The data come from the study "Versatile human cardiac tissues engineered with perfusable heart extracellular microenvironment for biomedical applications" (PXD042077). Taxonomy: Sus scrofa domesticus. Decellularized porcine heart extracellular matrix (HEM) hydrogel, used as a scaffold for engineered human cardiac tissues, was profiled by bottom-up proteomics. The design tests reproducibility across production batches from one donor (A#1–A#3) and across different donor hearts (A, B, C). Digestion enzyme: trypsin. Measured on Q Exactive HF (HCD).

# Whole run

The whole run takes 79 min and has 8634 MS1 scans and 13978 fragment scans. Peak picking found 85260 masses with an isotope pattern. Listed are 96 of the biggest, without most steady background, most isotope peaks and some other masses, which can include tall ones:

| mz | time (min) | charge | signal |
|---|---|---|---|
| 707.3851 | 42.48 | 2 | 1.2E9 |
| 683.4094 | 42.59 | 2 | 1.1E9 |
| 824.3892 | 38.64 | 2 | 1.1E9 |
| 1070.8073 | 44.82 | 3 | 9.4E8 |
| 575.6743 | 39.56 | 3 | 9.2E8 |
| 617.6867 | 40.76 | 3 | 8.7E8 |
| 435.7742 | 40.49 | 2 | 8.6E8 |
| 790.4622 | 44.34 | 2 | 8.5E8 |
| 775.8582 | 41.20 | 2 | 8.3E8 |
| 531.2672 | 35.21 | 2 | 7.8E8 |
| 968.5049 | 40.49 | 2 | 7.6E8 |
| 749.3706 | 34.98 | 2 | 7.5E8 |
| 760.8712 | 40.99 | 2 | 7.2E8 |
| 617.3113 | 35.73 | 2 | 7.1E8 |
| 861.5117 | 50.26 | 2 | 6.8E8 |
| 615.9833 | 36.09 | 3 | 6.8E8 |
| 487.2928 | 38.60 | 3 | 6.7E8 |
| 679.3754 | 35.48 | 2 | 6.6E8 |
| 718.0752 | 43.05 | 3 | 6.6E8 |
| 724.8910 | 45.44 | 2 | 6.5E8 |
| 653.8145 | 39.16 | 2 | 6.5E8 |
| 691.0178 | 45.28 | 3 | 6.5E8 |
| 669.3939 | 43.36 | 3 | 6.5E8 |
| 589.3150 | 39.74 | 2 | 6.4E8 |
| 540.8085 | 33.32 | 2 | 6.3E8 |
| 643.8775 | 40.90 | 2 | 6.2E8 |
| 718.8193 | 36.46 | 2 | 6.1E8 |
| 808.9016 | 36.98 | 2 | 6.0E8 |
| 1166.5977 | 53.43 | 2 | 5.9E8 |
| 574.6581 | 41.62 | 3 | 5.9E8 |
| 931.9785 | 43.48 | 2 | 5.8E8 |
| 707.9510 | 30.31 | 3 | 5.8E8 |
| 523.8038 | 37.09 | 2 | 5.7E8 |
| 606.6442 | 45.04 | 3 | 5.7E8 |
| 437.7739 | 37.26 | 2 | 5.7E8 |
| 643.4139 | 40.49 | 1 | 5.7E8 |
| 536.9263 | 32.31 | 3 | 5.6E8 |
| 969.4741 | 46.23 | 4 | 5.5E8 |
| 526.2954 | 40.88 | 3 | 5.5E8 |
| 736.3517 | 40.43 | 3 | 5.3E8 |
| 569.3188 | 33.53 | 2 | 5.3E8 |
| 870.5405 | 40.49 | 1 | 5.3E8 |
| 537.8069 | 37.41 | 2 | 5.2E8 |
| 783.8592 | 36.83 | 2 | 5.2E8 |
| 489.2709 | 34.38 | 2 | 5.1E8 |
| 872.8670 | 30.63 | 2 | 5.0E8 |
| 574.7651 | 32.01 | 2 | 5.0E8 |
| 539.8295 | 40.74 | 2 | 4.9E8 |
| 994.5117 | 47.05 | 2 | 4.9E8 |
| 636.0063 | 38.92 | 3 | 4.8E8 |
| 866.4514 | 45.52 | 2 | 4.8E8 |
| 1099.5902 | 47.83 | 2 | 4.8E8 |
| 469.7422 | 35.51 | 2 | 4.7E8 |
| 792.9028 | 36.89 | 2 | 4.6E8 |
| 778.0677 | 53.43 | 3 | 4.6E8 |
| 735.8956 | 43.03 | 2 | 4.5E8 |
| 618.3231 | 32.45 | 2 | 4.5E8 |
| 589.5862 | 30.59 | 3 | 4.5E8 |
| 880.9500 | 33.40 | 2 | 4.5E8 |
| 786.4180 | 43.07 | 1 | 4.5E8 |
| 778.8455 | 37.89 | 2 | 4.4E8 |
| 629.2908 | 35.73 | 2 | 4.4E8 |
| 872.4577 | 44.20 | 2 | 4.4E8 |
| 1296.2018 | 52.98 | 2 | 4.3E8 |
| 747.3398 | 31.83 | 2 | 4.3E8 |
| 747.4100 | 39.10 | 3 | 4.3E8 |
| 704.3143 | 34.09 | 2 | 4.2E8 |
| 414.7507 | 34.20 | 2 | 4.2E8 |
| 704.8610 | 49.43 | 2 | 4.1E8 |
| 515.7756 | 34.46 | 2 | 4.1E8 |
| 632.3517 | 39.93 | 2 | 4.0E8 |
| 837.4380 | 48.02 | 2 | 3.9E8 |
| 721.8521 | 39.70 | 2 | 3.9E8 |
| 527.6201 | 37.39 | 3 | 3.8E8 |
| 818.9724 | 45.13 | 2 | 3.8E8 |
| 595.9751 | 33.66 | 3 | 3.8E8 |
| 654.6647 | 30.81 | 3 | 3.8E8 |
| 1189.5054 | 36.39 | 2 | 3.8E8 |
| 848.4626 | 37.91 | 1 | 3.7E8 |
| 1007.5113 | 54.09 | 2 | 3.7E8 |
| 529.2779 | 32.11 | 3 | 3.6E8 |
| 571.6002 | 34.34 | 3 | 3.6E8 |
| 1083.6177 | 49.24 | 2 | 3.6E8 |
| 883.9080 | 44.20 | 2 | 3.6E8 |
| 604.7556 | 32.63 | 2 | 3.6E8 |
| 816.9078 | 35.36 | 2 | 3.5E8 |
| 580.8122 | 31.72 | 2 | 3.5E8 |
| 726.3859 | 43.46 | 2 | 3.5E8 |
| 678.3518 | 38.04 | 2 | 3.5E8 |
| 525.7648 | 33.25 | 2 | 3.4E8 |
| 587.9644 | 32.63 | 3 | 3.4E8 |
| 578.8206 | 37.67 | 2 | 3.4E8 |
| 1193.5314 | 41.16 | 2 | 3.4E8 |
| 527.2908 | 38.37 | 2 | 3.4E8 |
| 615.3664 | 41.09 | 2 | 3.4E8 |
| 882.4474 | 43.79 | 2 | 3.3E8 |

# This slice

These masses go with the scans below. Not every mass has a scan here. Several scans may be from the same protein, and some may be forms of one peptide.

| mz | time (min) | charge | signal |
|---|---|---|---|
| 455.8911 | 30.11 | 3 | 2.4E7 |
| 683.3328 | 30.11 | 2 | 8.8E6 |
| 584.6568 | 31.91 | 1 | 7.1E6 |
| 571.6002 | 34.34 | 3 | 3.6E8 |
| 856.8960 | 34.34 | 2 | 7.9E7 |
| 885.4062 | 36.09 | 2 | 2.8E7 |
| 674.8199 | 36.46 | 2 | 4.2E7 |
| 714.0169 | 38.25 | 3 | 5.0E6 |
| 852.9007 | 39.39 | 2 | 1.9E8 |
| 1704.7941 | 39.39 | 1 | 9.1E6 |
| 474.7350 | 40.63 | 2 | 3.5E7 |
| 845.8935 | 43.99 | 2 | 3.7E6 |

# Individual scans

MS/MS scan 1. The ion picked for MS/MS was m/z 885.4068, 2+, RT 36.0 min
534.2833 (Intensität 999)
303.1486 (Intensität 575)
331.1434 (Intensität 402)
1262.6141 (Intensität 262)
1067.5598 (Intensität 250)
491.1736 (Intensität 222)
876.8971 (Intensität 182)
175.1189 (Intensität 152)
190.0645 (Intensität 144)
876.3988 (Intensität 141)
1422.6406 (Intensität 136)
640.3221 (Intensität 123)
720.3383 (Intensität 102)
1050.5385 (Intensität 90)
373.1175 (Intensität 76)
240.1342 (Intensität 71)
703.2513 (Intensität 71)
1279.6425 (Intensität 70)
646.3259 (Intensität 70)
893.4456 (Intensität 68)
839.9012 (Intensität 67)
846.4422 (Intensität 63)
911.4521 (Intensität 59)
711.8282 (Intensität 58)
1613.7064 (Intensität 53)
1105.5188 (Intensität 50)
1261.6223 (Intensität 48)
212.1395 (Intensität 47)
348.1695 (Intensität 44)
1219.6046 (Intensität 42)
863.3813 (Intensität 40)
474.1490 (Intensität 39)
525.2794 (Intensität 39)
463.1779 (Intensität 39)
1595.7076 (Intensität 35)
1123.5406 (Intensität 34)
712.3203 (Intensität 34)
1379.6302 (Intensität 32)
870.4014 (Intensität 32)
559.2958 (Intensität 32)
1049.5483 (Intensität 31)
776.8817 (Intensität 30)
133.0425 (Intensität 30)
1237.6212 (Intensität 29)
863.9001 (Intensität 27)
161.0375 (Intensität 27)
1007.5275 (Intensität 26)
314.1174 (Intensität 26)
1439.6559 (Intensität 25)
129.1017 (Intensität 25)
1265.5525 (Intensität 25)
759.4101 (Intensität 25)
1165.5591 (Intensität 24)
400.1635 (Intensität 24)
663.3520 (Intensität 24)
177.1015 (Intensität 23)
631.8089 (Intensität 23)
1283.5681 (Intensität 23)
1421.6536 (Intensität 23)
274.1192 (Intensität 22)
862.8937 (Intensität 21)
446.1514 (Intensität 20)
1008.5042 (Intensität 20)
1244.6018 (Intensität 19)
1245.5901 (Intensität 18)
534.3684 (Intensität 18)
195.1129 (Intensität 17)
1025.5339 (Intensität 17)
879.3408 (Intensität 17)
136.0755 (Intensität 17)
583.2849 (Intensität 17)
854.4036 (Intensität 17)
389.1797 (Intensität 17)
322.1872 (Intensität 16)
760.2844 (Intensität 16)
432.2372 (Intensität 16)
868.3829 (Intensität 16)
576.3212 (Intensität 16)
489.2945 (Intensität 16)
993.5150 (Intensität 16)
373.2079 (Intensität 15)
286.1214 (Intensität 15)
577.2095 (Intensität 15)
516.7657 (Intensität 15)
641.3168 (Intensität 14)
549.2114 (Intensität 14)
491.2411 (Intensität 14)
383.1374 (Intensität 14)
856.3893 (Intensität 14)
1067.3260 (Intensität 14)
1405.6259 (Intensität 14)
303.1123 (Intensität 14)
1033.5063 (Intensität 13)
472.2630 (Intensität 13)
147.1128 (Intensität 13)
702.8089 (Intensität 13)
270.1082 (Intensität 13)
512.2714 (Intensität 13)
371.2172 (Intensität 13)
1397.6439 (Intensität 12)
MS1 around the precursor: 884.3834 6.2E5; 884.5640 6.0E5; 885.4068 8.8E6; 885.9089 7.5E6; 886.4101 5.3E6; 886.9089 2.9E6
Ions assigned:
534.28: y10²⁺
303.15: a2
331.14: b2
1262.61: y12-NH3
1067.56: y10
491.17: b3
876.90: parent-NH3²⁺
175.12: y1
190.06: a1
876.40: parent-H2O²⁺
1422.64: y13-NH3
640.32: y12²⁺
720.34: y13²⁺
1050.54: y10-NH3
373.12: int C[Carbamidomethyl]PD
703.25: b5
1279.64: y12
646.33: y6-NH3
846.44: y8-NH3
711.83: y13-NH3²⁺
1261.62: y12-H2O
525.28: y10-H2O²⁺
463.18: a3
1595.71: b14
559.30: y5-NH3
1049.55: y10-H2O
776.88: y14²⁺
133.04: imm C(cam)
1439.66: y13
759.41: y7-NH3
1165.56: y11-NH3
663.35: y6
631.81: y12-NH3²⁺
1421.65: y13-H2O
583.28: y11-NH3²⁺
432.24: y8²⁺
576.32: y5
489.29: y4
993.52: y9-NH3
472.26: y4-NH3
270.11: int PDG
371.22: y3-NH3
Proposed peptides:
- [Carbamidomethyl]-C[Carbamidomethyl]LC[Carbamidomethyl]PDGFSLSSTGRR (prob. 0.75)

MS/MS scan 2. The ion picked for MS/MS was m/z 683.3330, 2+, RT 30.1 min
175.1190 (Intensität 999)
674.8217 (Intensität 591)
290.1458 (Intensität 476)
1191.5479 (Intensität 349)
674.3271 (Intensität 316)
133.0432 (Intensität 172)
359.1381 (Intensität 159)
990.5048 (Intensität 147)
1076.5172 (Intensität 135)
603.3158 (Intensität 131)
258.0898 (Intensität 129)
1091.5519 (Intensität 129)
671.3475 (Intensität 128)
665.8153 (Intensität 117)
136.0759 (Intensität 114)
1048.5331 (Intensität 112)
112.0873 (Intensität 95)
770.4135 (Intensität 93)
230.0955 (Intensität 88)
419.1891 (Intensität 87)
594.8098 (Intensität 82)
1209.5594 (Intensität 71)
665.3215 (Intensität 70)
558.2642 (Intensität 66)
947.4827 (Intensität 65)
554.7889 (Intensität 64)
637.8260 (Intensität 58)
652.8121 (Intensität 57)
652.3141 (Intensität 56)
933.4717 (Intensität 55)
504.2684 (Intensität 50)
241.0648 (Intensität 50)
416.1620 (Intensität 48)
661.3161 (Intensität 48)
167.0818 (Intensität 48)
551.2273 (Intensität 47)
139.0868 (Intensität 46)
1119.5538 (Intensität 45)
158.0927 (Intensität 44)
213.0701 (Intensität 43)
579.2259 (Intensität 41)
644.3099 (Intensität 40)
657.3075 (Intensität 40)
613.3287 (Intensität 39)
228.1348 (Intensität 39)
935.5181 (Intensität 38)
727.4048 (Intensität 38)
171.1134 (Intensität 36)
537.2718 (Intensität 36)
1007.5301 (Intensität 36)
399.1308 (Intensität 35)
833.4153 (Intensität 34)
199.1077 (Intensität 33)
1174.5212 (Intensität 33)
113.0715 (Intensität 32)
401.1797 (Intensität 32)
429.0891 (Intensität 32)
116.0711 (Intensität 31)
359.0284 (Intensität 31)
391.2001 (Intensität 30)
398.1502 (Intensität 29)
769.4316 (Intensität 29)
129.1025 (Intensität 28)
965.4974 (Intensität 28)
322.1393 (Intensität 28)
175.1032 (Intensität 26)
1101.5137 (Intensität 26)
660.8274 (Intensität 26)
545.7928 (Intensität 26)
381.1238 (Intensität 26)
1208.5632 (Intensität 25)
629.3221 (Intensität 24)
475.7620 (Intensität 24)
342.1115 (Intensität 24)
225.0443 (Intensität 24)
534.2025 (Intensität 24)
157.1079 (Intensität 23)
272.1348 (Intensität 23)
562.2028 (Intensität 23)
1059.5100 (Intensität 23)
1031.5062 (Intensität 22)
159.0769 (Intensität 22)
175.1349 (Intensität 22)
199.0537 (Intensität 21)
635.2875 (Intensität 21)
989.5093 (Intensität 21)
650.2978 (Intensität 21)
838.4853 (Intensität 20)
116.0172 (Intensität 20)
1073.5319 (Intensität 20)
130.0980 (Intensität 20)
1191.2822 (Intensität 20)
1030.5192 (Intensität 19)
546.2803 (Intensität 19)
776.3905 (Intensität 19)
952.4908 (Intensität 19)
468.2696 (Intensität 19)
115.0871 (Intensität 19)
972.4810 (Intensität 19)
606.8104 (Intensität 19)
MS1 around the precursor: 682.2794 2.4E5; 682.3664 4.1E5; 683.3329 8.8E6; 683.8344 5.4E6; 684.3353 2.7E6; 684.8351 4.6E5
Ions assigned:
175.12: y1
674.82: parent-NH3²⁺
290.15: y2
1191.55: b10
674.33: parent-H2O²⁺
133.04: a1
359.14: b3
990.50: y8-NH3
1076.52: b9
603.32: y10²⁺
258.09: b2
1091.55: y9-NH3
671.35: y5-NH3
136.08: imm Y
1048.53: a9
112.09: imm R-NH3
770.41: y6-NH3
230.10: a2
419.19: y3
594.81: y10-NH3²⁺
558.26: y4-NH3
947.48: b8
554.79: y9²⁺
933.47: y7-NH3
504.27: y8²⁺
416.16: b4
551.23: a5
158.09: y1-NH3
579.23: b5
171.11: int PT-CO
1007.53: y8
199.11: int PT
1174.52: b10-NH3
401.18: y3-H2O
398.15: b4-H2O
769.43: y6-H2O
322.14: int TGY
545.79: y9-H2O²⁺
475.76: y7²⁺
157.11: y1-H2O
272.13: y2-H2O
1059.51: b9-NH3
159.08: int TG
989.51: y8-H2O
546.28: y9-NH3²⁺
Proposed peptides:
- C[Carbamidomethyl]PTGYVLREDR (prob. 0.99)

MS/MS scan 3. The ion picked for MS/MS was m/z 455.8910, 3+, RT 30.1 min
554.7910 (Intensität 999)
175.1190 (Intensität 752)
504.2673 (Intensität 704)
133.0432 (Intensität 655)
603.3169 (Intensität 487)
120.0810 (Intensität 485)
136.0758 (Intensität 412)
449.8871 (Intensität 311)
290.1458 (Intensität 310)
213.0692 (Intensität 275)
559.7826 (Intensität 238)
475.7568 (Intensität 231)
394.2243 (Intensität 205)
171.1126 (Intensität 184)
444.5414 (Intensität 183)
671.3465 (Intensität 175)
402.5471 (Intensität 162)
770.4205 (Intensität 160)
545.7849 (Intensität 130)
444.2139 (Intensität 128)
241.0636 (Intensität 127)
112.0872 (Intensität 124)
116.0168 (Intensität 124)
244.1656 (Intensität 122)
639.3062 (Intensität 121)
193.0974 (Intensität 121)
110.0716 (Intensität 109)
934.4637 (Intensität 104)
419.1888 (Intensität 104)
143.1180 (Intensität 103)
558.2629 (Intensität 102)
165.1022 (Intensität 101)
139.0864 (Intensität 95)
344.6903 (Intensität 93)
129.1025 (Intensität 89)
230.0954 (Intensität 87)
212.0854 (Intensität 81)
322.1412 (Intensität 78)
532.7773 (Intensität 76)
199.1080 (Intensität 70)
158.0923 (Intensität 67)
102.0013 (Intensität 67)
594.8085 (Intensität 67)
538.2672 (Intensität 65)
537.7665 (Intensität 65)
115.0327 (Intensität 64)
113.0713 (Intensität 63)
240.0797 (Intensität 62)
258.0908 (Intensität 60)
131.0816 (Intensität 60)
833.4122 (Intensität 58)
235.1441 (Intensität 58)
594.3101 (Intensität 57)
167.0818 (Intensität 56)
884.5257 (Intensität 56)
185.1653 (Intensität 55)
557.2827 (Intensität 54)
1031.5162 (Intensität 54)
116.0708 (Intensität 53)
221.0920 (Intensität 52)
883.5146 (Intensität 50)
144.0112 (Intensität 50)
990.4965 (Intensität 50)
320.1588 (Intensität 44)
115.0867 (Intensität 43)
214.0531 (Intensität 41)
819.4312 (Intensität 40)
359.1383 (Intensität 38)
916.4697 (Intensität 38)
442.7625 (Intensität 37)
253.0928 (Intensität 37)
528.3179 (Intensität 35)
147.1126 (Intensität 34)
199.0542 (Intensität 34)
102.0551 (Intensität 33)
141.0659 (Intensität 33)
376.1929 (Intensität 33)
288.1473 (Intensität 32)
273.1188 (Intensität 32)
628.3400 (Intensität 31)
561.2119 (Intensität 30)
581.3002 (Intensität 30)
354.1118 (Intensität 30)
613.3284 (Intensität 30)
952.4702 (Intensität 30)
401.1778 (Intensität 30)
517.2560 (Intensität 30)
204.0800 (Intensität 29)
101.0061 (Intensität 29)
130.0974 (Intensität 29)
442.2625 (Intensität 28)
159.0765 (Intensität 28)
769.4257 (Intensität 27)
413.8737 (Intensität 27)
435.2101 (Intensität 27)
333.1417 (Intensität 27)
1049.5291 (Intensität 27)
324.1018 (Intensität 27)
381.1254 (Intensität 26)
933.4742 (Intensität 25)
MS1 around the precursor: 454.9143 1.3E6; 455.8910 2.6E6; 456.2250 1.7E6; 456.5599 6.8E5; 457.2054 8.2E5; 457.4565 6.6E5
Same neutral mass as scan 2, at another charge and at about the same time. Shared peaks include that scan's b3, y1, y2, y3, y7²⁺, y8²⁺, y9²⁺ and y10²⁺.
Ions assigned:
554.79: y9²⁺
175.12: y1
504.27: y8²⁺
133.04: a1
603.32: y10²⁺
136.08: imm Y
449.89: parent-H2O³⁺
290.15: y2
475.76: y7²⁺
394.22: y6²⁺
171.11: int PT-CO
671.35: y5-NH3
402.55: y10³⁺
770.42: y6-NH3
545.78: y9-H2O²⁺
112.09: imm R-NH3
193.10: int GY-CO
419.19: y3
558.26: y4-NH3
344.69: y5²⁺
230.10: a2
322.14: int TGY
199.11: int PT
158.09: y1-NH3
594.81: y10-NH3²⁺
240.08: b2-H2O
258.09: b2
131.08: int TG-CO
594.31: y10-H2O²⁺
557.28: y4-H2O
221.09: int GY
990.50: y8-NH3
320.16: int GYV
359.14: b3
102.06: imm E
141.07: int TG-H2O
288.15: y4²⁺
273.12: y2-NH3
561.21: b5-H2O
401.18: y3-H2O
159.08: int TG
769.43: y6-H2O
933.47: y7-NH3
Proposed peptides:
- C[Carbamidomethyl]PTGYVLREDR (prob. 0.99)

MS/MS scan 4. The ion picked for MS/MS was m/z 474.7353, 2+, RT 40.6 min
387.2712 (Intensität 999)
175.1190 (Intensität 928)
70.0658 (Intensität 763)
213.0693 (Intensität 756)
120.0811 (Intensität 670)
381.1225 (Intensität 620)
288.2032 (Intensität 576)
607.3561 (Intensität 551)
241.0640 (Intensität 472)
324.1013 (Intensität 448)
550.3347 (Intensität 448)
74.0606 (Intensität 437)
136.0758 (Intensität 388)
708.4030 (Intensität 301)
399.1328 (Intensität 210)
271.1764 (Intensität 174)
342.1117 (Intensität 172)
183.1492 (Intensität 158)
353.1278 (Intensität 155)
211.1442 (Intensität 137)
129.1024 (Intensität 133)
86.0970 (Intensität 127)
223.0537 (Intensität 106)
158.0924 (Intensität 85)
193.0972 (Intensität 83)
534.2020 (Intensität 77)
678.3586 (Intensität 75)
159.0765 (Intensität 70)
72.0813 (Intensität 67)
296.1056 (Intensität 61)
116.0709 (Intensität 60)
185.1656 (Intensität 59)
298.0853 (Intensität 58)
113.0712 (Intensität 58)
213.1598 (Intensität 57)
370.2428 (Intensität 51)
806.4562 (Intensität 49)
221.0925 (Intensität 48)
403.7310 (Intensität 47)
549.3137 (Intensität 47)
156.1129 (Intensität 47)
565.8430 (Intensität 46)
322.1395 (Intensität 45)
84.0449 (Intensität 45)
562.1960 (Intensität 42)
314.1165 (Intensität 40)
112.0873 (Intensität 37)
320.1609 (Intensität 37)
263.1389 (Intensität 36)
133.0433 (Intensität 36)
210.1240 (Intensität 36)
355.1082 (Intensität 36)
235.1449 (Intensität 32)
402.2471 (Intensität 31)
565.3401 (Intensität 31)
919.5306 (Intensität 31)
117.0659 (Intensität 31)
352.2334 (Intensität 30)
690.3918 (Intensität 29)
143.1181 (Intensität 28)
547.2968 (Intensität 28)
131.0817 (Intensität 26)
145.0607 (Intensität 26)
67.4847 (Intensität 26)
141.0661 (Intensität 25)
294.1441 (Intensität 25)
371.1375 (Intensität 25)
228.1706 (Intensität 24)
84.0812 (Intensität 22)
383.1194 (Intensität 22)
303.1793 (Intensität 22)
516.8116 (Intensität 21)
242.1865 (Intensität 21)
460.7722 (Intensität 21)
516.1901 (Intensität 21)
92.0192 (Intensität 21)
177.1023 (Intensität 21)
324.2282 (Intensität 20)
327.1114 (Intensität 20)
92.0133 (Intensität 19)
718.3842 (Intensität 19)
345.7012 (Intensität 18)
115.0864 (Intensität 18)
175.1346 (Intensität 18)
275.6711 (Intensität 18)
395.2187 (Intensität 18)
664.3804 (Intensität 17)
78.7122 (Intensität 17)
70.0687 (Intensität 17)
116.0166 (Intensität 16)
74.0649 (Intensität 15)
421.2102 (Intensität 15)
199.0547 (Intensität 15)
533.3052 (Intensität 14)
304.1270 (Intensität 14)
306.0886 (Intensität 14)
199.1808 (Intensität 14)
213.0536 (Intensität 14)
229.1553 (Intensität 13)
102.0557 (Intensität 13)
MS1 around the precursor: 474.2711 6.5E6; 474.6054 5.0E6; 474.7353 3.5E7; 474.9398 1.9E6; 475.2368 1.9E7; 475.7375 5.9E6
Ions assigned:
387.27: y3
175.12: y1
70.07: imm P
213.07: a2
381.12: b4-H2O
288.20: y2
607.36: y5
241.06: b2
324.10: b3-H2O
550.33: y4
74.06: imm T
136.08: imm Y
708.40: y6
399.13: b4
271.18: y2-NH3
342.11: b3
86.10: imm L/I
223.05: b2-H2O
158.09: y1-NH3
193.10: int GY-CO
534.20: a5
159.08: int TG
72.08: imm V
185.17: int VL-CO
213.16: int VL
370.24: y3-NH3
221.09: int GY
322.14: int TGY
562.20: b5
314.12: a3
112.09: imm R-NH3
320.16: int GYV
263.14: int YV
235.14: int YV-CO
690.39: y6-H2O
131.08: int TG-CO
141.07: int TG-H2O
371.14: a4
345.70: y6-H2O²⁺
275.67: y4²⁺
116.02: a1
421.21: int TGYV
533.31: y4-NH3
304.13: int TGY-H2O
Proposed peptides:
- C[Pyro-carbamidomethyl]PTGYVLR (prob. 0.75)

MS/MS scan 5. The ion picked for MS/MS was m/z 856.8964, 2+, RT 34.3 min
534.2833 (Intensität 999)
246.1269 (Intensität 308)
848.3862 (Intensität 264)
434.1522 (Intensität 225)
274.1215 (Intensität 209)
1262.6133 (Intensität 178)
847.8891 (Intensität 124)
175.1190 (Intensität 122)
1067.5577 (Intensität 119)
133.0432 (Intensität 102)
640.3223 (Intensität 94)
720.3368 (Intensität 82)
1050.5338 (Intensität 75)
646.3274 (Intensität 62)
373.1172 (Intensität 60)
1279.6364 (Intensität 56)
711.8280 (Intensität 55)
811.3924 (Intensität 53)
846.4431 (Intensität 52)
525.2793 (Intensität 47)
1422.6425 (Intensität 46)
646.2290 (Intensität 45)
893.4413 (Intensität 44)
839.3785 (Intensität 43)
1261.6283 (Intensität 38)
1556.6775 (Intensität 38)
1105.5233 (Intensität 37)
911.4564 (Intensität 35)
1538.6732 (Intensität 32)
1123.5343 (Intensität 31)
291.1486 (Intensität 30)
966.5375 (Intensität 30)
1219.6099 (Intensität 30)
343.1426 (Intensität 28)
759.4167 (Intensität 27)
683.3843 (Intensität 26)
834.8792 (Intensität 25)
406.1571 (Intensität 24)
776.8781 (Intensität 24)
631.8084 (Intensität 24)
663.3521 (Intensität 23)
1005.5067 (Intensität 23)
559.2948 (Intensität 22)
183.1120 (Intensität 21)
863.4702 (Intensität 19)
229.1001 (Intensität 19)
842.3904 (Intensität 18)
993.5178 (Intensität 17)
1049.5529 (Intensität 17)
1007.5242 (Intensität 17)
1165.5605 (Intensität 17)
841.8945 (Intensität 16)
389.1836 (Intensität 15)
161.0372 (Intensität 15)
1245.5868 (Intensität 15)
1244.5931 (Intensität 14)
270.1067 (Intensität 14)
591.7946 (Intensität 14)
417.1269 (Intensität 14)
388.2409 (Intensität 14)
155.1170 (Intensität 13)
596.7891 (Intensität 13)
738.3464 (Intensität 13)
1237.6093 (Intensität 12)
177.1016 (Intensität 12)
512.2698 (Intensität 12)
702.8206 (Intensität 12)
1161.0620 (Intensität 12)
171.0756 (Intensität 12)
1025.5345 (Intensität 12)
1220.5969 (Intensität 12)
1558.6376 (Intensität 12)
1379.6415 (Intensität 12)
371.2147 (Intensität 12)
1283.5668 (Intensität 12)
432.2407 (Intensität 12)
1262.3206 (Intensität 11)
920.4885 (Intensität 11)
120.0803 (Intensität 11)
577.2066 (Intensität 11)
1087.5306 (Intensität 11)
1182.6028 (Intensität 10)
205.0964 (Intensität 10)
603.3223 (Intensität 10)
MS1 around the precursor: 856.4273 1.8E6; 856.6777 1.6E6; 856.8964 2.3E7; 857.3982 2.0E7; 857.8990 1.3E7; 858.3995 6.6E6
Ions assigned:
534.28: y10²⁺
246.13: a2
848.39: parent-NH3²⁺
434.15: b3
274.12: b2
1262.61: y12-NH3
847.89: parent-H2O²⁺
175.12: y1
1067.56: y10
133.04: a1
640.32: y12²⁺
720.34: y13²⁺
1050.53: y10-NH3
646.33: y6-NH3
373.12: int C[Carbamidomethyl]PD
1279.64: y12
711.83: y13-NH3²⁺
846.44: y8-NH3
525.28: y10-H2O²⁺
1422.64: y13-NH3
646.23: b5
1261.63: y12-H2O
1538.67: b14
759.42: y7-NH3
406.16: a3
776.88: y14²⁺
631.81: y12-NH3²⁺
663.35: y6
559.29: y5-NH3
863.47: y8
993.52: y9-NH3
1049.55: y10-H2O
1165.56: y11-NH3
270.11: int PDG
591.79: y11²⁺
388.24: y3
177.10: int GF-CO
371.21: y3-NH3
432.24: y8²⁺
120.08: imm F
205.10: int GF
Proposed peptides:
- C[Carbamidomethyl]LC[Carbamidomethyl]PDGFSLSSTGRR (prob. 0.99)

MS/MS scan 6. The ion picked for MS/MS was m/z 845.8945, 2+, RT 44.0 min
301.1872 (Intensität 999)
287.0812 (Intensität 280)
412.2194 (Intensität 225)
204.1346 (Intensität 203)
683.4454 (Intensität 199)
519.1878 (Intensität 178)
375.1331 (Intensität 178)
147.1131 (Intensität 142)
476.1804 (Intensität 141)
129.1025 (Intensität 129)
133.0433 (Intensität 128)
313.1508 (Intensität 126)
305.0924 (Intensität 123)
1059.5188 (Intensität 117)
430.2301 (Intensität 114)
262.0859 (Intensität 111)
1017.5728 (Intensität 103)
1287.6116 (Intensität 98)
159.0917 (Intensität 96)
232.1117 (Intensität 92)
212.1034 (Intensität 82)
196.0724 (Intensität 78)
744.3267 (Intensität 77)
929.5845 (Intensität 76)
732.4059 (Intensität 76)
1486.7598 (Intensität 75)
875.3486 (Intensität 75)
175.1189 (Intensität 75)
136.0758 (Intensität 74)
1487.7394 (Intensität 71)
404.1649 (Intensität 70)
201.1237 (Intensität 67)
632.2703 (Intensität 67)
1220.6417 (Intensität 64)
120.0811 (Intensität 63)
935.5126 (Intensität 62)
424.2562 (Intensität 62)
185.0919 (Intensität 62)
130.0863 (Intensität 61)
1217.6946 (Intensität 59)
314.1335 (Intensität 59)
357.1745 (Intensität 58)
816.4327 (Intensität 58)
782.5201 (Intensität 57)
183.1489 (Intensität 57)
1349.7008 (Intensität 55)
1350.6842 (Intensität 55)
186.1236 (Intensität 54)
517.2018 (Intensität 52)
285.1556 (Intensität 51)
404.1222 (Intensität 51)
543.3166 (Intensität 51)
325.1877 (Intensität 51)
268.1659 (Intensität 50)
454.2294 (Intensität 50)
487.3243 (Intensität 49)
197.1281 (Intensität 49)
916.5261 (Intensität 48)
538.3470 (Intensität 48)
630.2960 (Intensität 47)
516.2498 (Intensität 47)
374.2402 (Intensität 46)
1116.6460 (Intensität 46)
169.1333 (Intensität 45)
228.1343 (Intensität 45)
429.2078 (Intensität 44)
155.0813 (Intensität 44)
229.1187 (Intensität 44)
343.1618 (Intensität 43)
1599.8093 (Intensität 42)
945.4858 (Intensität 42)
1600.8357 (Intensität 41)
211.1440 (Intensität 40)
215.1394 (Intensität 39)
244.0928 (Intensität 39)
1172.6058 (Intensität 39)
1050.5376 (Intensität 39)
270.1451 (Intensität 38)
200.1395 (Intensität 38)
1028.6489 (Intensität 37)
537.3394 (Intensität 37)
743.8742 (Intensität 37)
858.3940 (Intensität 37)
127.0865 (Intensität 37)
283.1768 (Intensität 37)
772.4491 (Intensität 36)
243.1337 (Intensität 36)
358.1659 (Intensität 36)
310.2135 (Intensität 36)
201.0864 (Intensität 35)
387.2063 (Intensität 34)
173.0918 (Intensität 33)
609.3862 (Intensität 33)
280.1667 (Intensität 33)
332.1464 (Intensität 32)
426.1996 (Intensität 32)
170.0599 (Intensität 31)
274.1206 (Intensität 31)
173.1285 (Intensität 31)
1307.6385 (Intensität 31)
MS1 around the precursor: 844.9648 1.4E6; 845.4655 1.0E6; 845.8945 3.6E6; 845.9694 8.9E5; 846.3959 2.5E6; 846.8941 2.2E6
Ions assigned:
301.19: y3
287.08: b2-H2O
412.22: y4-H2O
204.13: y2
519.19: b4
375.13: int C[Carbamidomethyl]VD
147.11: y1
129.10: y1-H2O
133.04: imm C(cam)
305.09: b2
1059.52: y9
430.23: y4
1287.61: y11
875.35: b7
404.16: b3
632.27: b5
130.09: y1-NH3
357.17: int INE
816.43: y7
186.12: y2-H2O
404.12: int NEC[Carbamidomethyl]
543.32: y5
516.25: int EC[Carbamidomethyl]LL
343.16: int DIN
945.49: y8
1172.61: y10
283.18: y3-H2O
387.21: int C[Carbamidomethyl]LL
Proposed peptides:
- [Carbamyl]-TC[Carbamidomethyl]VDINEC[Carbamidomethyl]LLEPGK (prob. 0.90)

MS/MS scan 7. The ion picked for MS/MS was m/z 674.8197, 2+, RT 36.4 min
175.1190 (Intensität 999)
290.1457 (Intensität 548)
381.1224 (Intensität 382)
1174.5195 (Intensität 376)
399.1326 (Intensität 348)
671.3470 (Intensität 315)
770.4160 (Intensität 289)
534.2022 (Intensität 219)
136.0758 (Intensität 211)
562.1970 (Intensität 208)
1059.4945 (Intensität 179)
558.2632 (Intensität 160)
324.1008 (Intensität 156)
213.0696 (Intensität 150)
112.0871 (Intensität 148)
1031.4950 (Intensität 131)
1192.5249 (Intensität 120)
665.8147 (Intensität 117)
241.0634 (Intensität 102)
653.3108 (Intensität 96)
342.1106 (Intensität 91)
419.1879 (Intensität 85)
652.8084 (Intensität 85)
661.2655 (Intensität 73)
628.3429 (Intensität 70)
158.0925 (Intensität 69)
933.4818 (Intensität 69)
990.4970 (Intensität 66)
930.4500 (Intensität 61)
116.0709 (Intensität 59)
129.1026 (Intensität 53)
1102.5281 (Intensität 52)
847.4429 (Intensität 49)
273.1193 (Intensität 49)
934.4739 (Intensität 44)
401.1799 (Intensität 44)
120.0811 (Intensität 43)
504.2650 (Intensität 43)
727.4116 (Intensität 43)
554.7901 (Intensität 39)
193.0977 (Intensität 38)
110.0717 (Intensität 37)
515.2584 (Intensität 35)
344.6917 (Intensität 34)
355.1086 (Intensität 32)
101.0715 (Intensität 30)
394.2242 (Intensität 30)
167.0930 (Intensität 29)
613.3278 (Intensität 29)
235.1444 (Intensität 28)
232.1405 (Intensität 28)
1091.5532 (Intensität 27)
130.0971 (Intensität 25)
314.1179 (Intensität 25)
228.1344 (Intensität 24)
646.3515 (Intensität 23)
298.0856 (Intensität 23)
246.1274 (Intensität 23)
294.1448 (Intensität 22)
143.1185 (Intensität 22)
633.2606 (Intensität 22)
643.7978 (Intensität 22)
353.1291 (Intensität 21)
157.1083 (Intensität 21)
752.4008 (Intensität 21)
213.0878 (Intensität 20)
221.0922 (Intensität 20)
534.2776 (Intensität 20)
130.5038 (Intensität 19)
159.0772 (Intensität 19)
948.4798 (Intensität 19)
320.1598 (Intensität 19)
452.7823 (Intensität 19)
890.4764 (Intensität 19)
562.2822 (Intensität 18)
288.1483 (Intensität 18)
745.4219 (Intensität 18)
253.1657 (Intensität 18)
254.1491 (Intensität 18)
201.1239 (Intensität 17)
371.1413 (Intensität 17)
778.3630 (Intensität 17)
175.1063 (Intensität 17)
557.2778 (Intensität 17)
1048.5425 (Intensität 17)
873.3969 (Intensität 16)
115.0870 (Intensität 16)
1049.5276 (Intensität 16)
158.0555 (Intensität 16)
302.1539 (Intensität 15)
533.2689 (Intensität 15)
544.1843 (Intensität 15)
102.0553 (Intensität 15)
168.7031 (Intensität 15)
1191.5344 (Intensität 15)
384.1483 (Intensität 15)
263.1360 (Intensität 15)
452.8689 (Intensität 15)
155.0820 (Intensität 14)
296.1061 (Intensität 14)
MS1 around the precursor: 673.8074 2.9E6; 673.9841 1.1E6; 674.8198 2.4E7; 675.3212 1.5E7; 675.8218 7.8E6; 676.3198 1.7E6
Relative to scan 3, the neutral mass is about 17.03 Da lighter. The peaks in common include scan 3's y1, y2, y3, y5²⁺, y6²⁺, y8²⁺ and y9²⁺. Moved by the same mass: that scan's b2 to 241.06, b3 to 342.11.
Ions assigned:
175.12: y1
290.15: y2
381.12: b4-H2O
1174.52: b10
399.13: b4
671.35: y5-NH3
770.42: y6-NH3
534.20: a5
136.08: imm Y
562.20: b5
1059.49: b9
558.26: y4-NH3
324.10: b3-H2O
213.07: a2
112.09: imm R-NH3
1031.50: a9
665.81: parent-H2O²⁺
241.06: b2
342.11: b3
419.19: y3
661.27: b6
158.09: y1-NH3
933.48: y7-NH3
990.50: y8-NH3
930.45: b8
273.12: y2-NH3
401.18: y3-H2O
504.27: y8²⁺
554.79: y9²⁺
193.10: int GY-CO
344.69: y5²⁺
394.22: y6²⁺
1091.55: y9-NH3
314.12: a3
157.11: y1-H2O
221.09: int GY
159.08: int TG
320.16: int GYV
371.14: a4
557.28: y4-H2O
544.18: b5-H2O
102.06: imm E
Proposed peptides:
- C[Pyro-carbamidomethyl]PTGYVLREDR (prob. 0.75)

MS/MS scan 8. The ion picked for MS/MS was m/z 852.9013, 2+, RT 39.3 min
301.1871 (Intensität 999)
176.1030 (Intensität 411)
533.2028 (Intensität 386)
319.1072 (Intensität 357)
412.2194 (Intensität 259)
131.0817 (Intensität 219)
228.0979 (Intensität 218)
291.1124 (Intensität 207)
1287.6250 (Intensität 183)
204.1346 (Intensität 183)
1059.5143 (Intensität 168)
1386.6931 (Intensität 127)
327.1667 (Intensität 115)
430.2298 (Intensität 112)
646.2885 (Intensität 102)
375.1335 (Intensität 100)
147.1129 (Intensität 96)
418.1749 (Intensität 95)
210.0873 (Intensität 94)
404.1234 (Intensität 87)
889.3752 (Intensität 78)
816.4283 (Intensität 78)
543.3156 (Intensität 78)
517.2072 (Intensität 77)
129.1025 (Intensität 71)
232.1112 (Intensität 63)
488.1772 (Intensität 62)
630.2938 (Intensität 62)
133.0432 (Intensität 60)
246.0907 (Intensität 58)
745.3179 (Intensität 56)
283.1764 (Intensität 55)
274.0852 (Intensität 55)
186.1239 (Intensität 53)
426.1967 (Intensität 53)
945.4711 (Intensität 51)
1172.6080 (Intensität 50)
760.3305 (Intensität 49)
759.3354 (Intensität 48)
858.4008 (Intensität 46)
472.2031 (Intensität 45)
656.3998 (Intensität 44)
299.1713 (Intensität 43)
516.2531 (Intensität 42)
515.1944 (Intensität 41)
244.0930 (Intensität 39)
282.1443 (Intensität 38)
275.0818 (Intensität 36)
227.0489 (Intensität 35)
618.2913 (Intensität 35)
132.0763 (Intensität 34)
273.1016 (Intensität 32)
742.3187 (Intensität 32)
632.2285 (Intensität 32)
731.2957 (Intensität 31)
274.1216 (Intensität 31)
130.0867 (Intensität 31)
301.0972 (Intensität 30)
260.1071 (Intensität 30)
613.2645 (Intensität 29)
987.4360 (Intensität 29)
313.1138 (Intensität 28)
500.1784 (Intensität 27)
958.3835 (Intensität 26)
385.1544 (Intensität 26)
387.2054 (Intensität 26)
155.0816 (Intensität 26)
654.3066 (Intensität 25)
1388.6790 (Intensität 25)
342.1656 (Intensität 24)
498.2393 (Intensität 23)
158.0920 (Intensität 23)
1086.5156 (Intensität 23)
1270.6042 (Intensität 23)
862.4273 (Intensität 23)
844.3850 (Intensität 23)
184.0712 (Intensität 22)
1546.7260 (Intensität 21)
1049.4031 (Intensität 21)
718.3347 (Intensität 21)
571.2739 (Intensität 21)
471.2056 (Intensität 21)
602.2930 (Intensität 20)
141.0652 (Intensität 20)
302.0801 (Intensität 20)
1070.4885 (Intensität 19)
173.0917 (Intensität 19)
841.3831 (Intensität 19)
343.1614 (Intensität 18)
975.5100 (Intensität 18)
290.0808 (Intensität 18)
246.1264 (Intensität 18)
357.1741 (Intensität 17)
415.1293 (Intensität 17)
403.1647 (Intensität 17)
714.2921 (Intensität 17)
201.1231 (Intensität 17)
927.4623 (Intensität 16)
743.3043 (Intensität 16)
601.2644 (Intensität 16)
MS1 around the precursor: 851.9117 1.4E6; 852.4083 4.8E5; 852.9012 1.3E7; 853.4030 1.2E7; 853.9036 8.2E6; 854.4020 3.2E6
Compared with scan 6, this peptide measures about 14.01 Da heavier. The peaks in common include that scan's y3, y4, y5, y7, y8, y9, y10 and y11. Moved by the same mass: that scan's b2 to 319.11, b3 to 418.17, b4 to 533.20, b5 to 646.29, b7 to 889.38.
Ions assigned:
301.19: y3
533.20: b4
319.11: b2
412.22: y4-H2O
131.08: a1
291.11: a2
1287.63: y11
204.13: y2
1059.51: y9
1386.69: y12
430.23: y4
646.29: b5
375.13: int C[Carbamidomethyl]VD
147.11: y1
418.17: b3
404.12: int NEC[Carbamidomethyl]
889.38: b7
816.43: y7
543.32: y5
517.21: int INEC[Carbamidomethyl]
129.10: y1-H2O
232.11: int C[Carbamidomethyl]V-CO
133.04: imm C(cam)
283.18: y3-H2O
186.12: y2-H2O
945.47: y8
1172.61: y10
760.33: b6
472.20: int DINE
656.40: y6
515.19: b4-H2O
244.09: int NE
618.29: a5
742.32: b6-H2O
274.12: int C[Carbamidomethyl]L
130.09: y1-NH3
301.10: b2-H2O
260.11: int C[Carbamidomethyl]V
385.15: int EC[Carbamidomethyl]L-H2O
387.21: int C[Carbamidomethyl]LL
155.08: int PG
1270.60: y11-NH3
844.39: parent-NH3²⁺
1546.73: y13
1049.40: b8
343.16: int DIN
290.08: int EC[Carbamidomethyl]
246.13: int C[Carbamidomethyl]L-CO
357.17: int INE
403.16: int EC[Carbamidomethyl]L
927.46: y8-H2O
743.30: b6-NH3
Proposed peptides:
- [Carbamidomethyl]-TC[Carbamidomethyl]VDINEC[Carbamidomethyl]LLEPGK (prob. 0.85)

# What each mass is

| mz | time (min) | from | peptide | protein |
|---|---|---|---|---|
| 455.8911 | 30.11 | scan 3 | C[Carbamidomethyl]PTGYVLREDR | FBN1 |
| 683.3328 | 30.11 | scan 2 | C[Carbamidomethyl]PTGYVLREDR | FBN1 |
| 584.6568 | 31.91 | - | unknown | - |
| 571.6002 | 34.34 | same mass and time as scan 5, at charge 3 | C[Carbamidomethyl]LC[Carbamidomethyl]PDGFSLSSTGRR | FBN1 |
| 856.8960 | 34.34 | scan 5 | C[Carbamidomethyl]LC[Carbamidomethyl]PDGFSLSSTGRR | FBN1 |
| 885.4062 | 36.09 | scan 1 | [Carbamidomethyl]-C[Carbamidomethyl]LC[Carbamidomethyl]PDGFSLSSTGRR (uncertain) | FBN1, if the peptide is right |
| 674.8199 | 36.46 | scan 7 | C[Pyro-carbamidomethyl]PTGYVLREDR (uncertain) | FBN1, if the peptide is right |
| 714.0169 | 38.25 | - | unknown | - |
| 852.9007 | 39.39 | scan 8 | [Carbamidomethyl]-TC[Carbamidomethyl]VDINEC[Carbamidomethyl]LLEPGK | FBN1 |
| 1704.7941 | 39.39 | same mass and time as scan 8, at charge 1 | [Carbamidomethyl]-TC[Carbamidomethyl]VDINEC[Carbamidomethyl]LLEPGK | FBN1 |
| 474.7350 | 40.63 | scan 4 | C[Pyro-carbamidomethyl]PTGYVLR (uncertain) | FBN1, if the peptide is right |
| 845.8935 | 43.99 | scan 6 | [Carbamyl]-TC[Carbamidomethyl]VDINEC[Carbamidomethyl]LLEPGK | FBN1 |

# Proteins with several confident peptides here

- Scans 2, 3, 5, 6 and 8: 3 peptides of Fibrillin-1 (FBN1, Q9TV36). These scans cover residues 1970-1983, 2038-2052 and 2232-2242 of its 2871 residues. Scans 1, 4 and 7 may belong here too.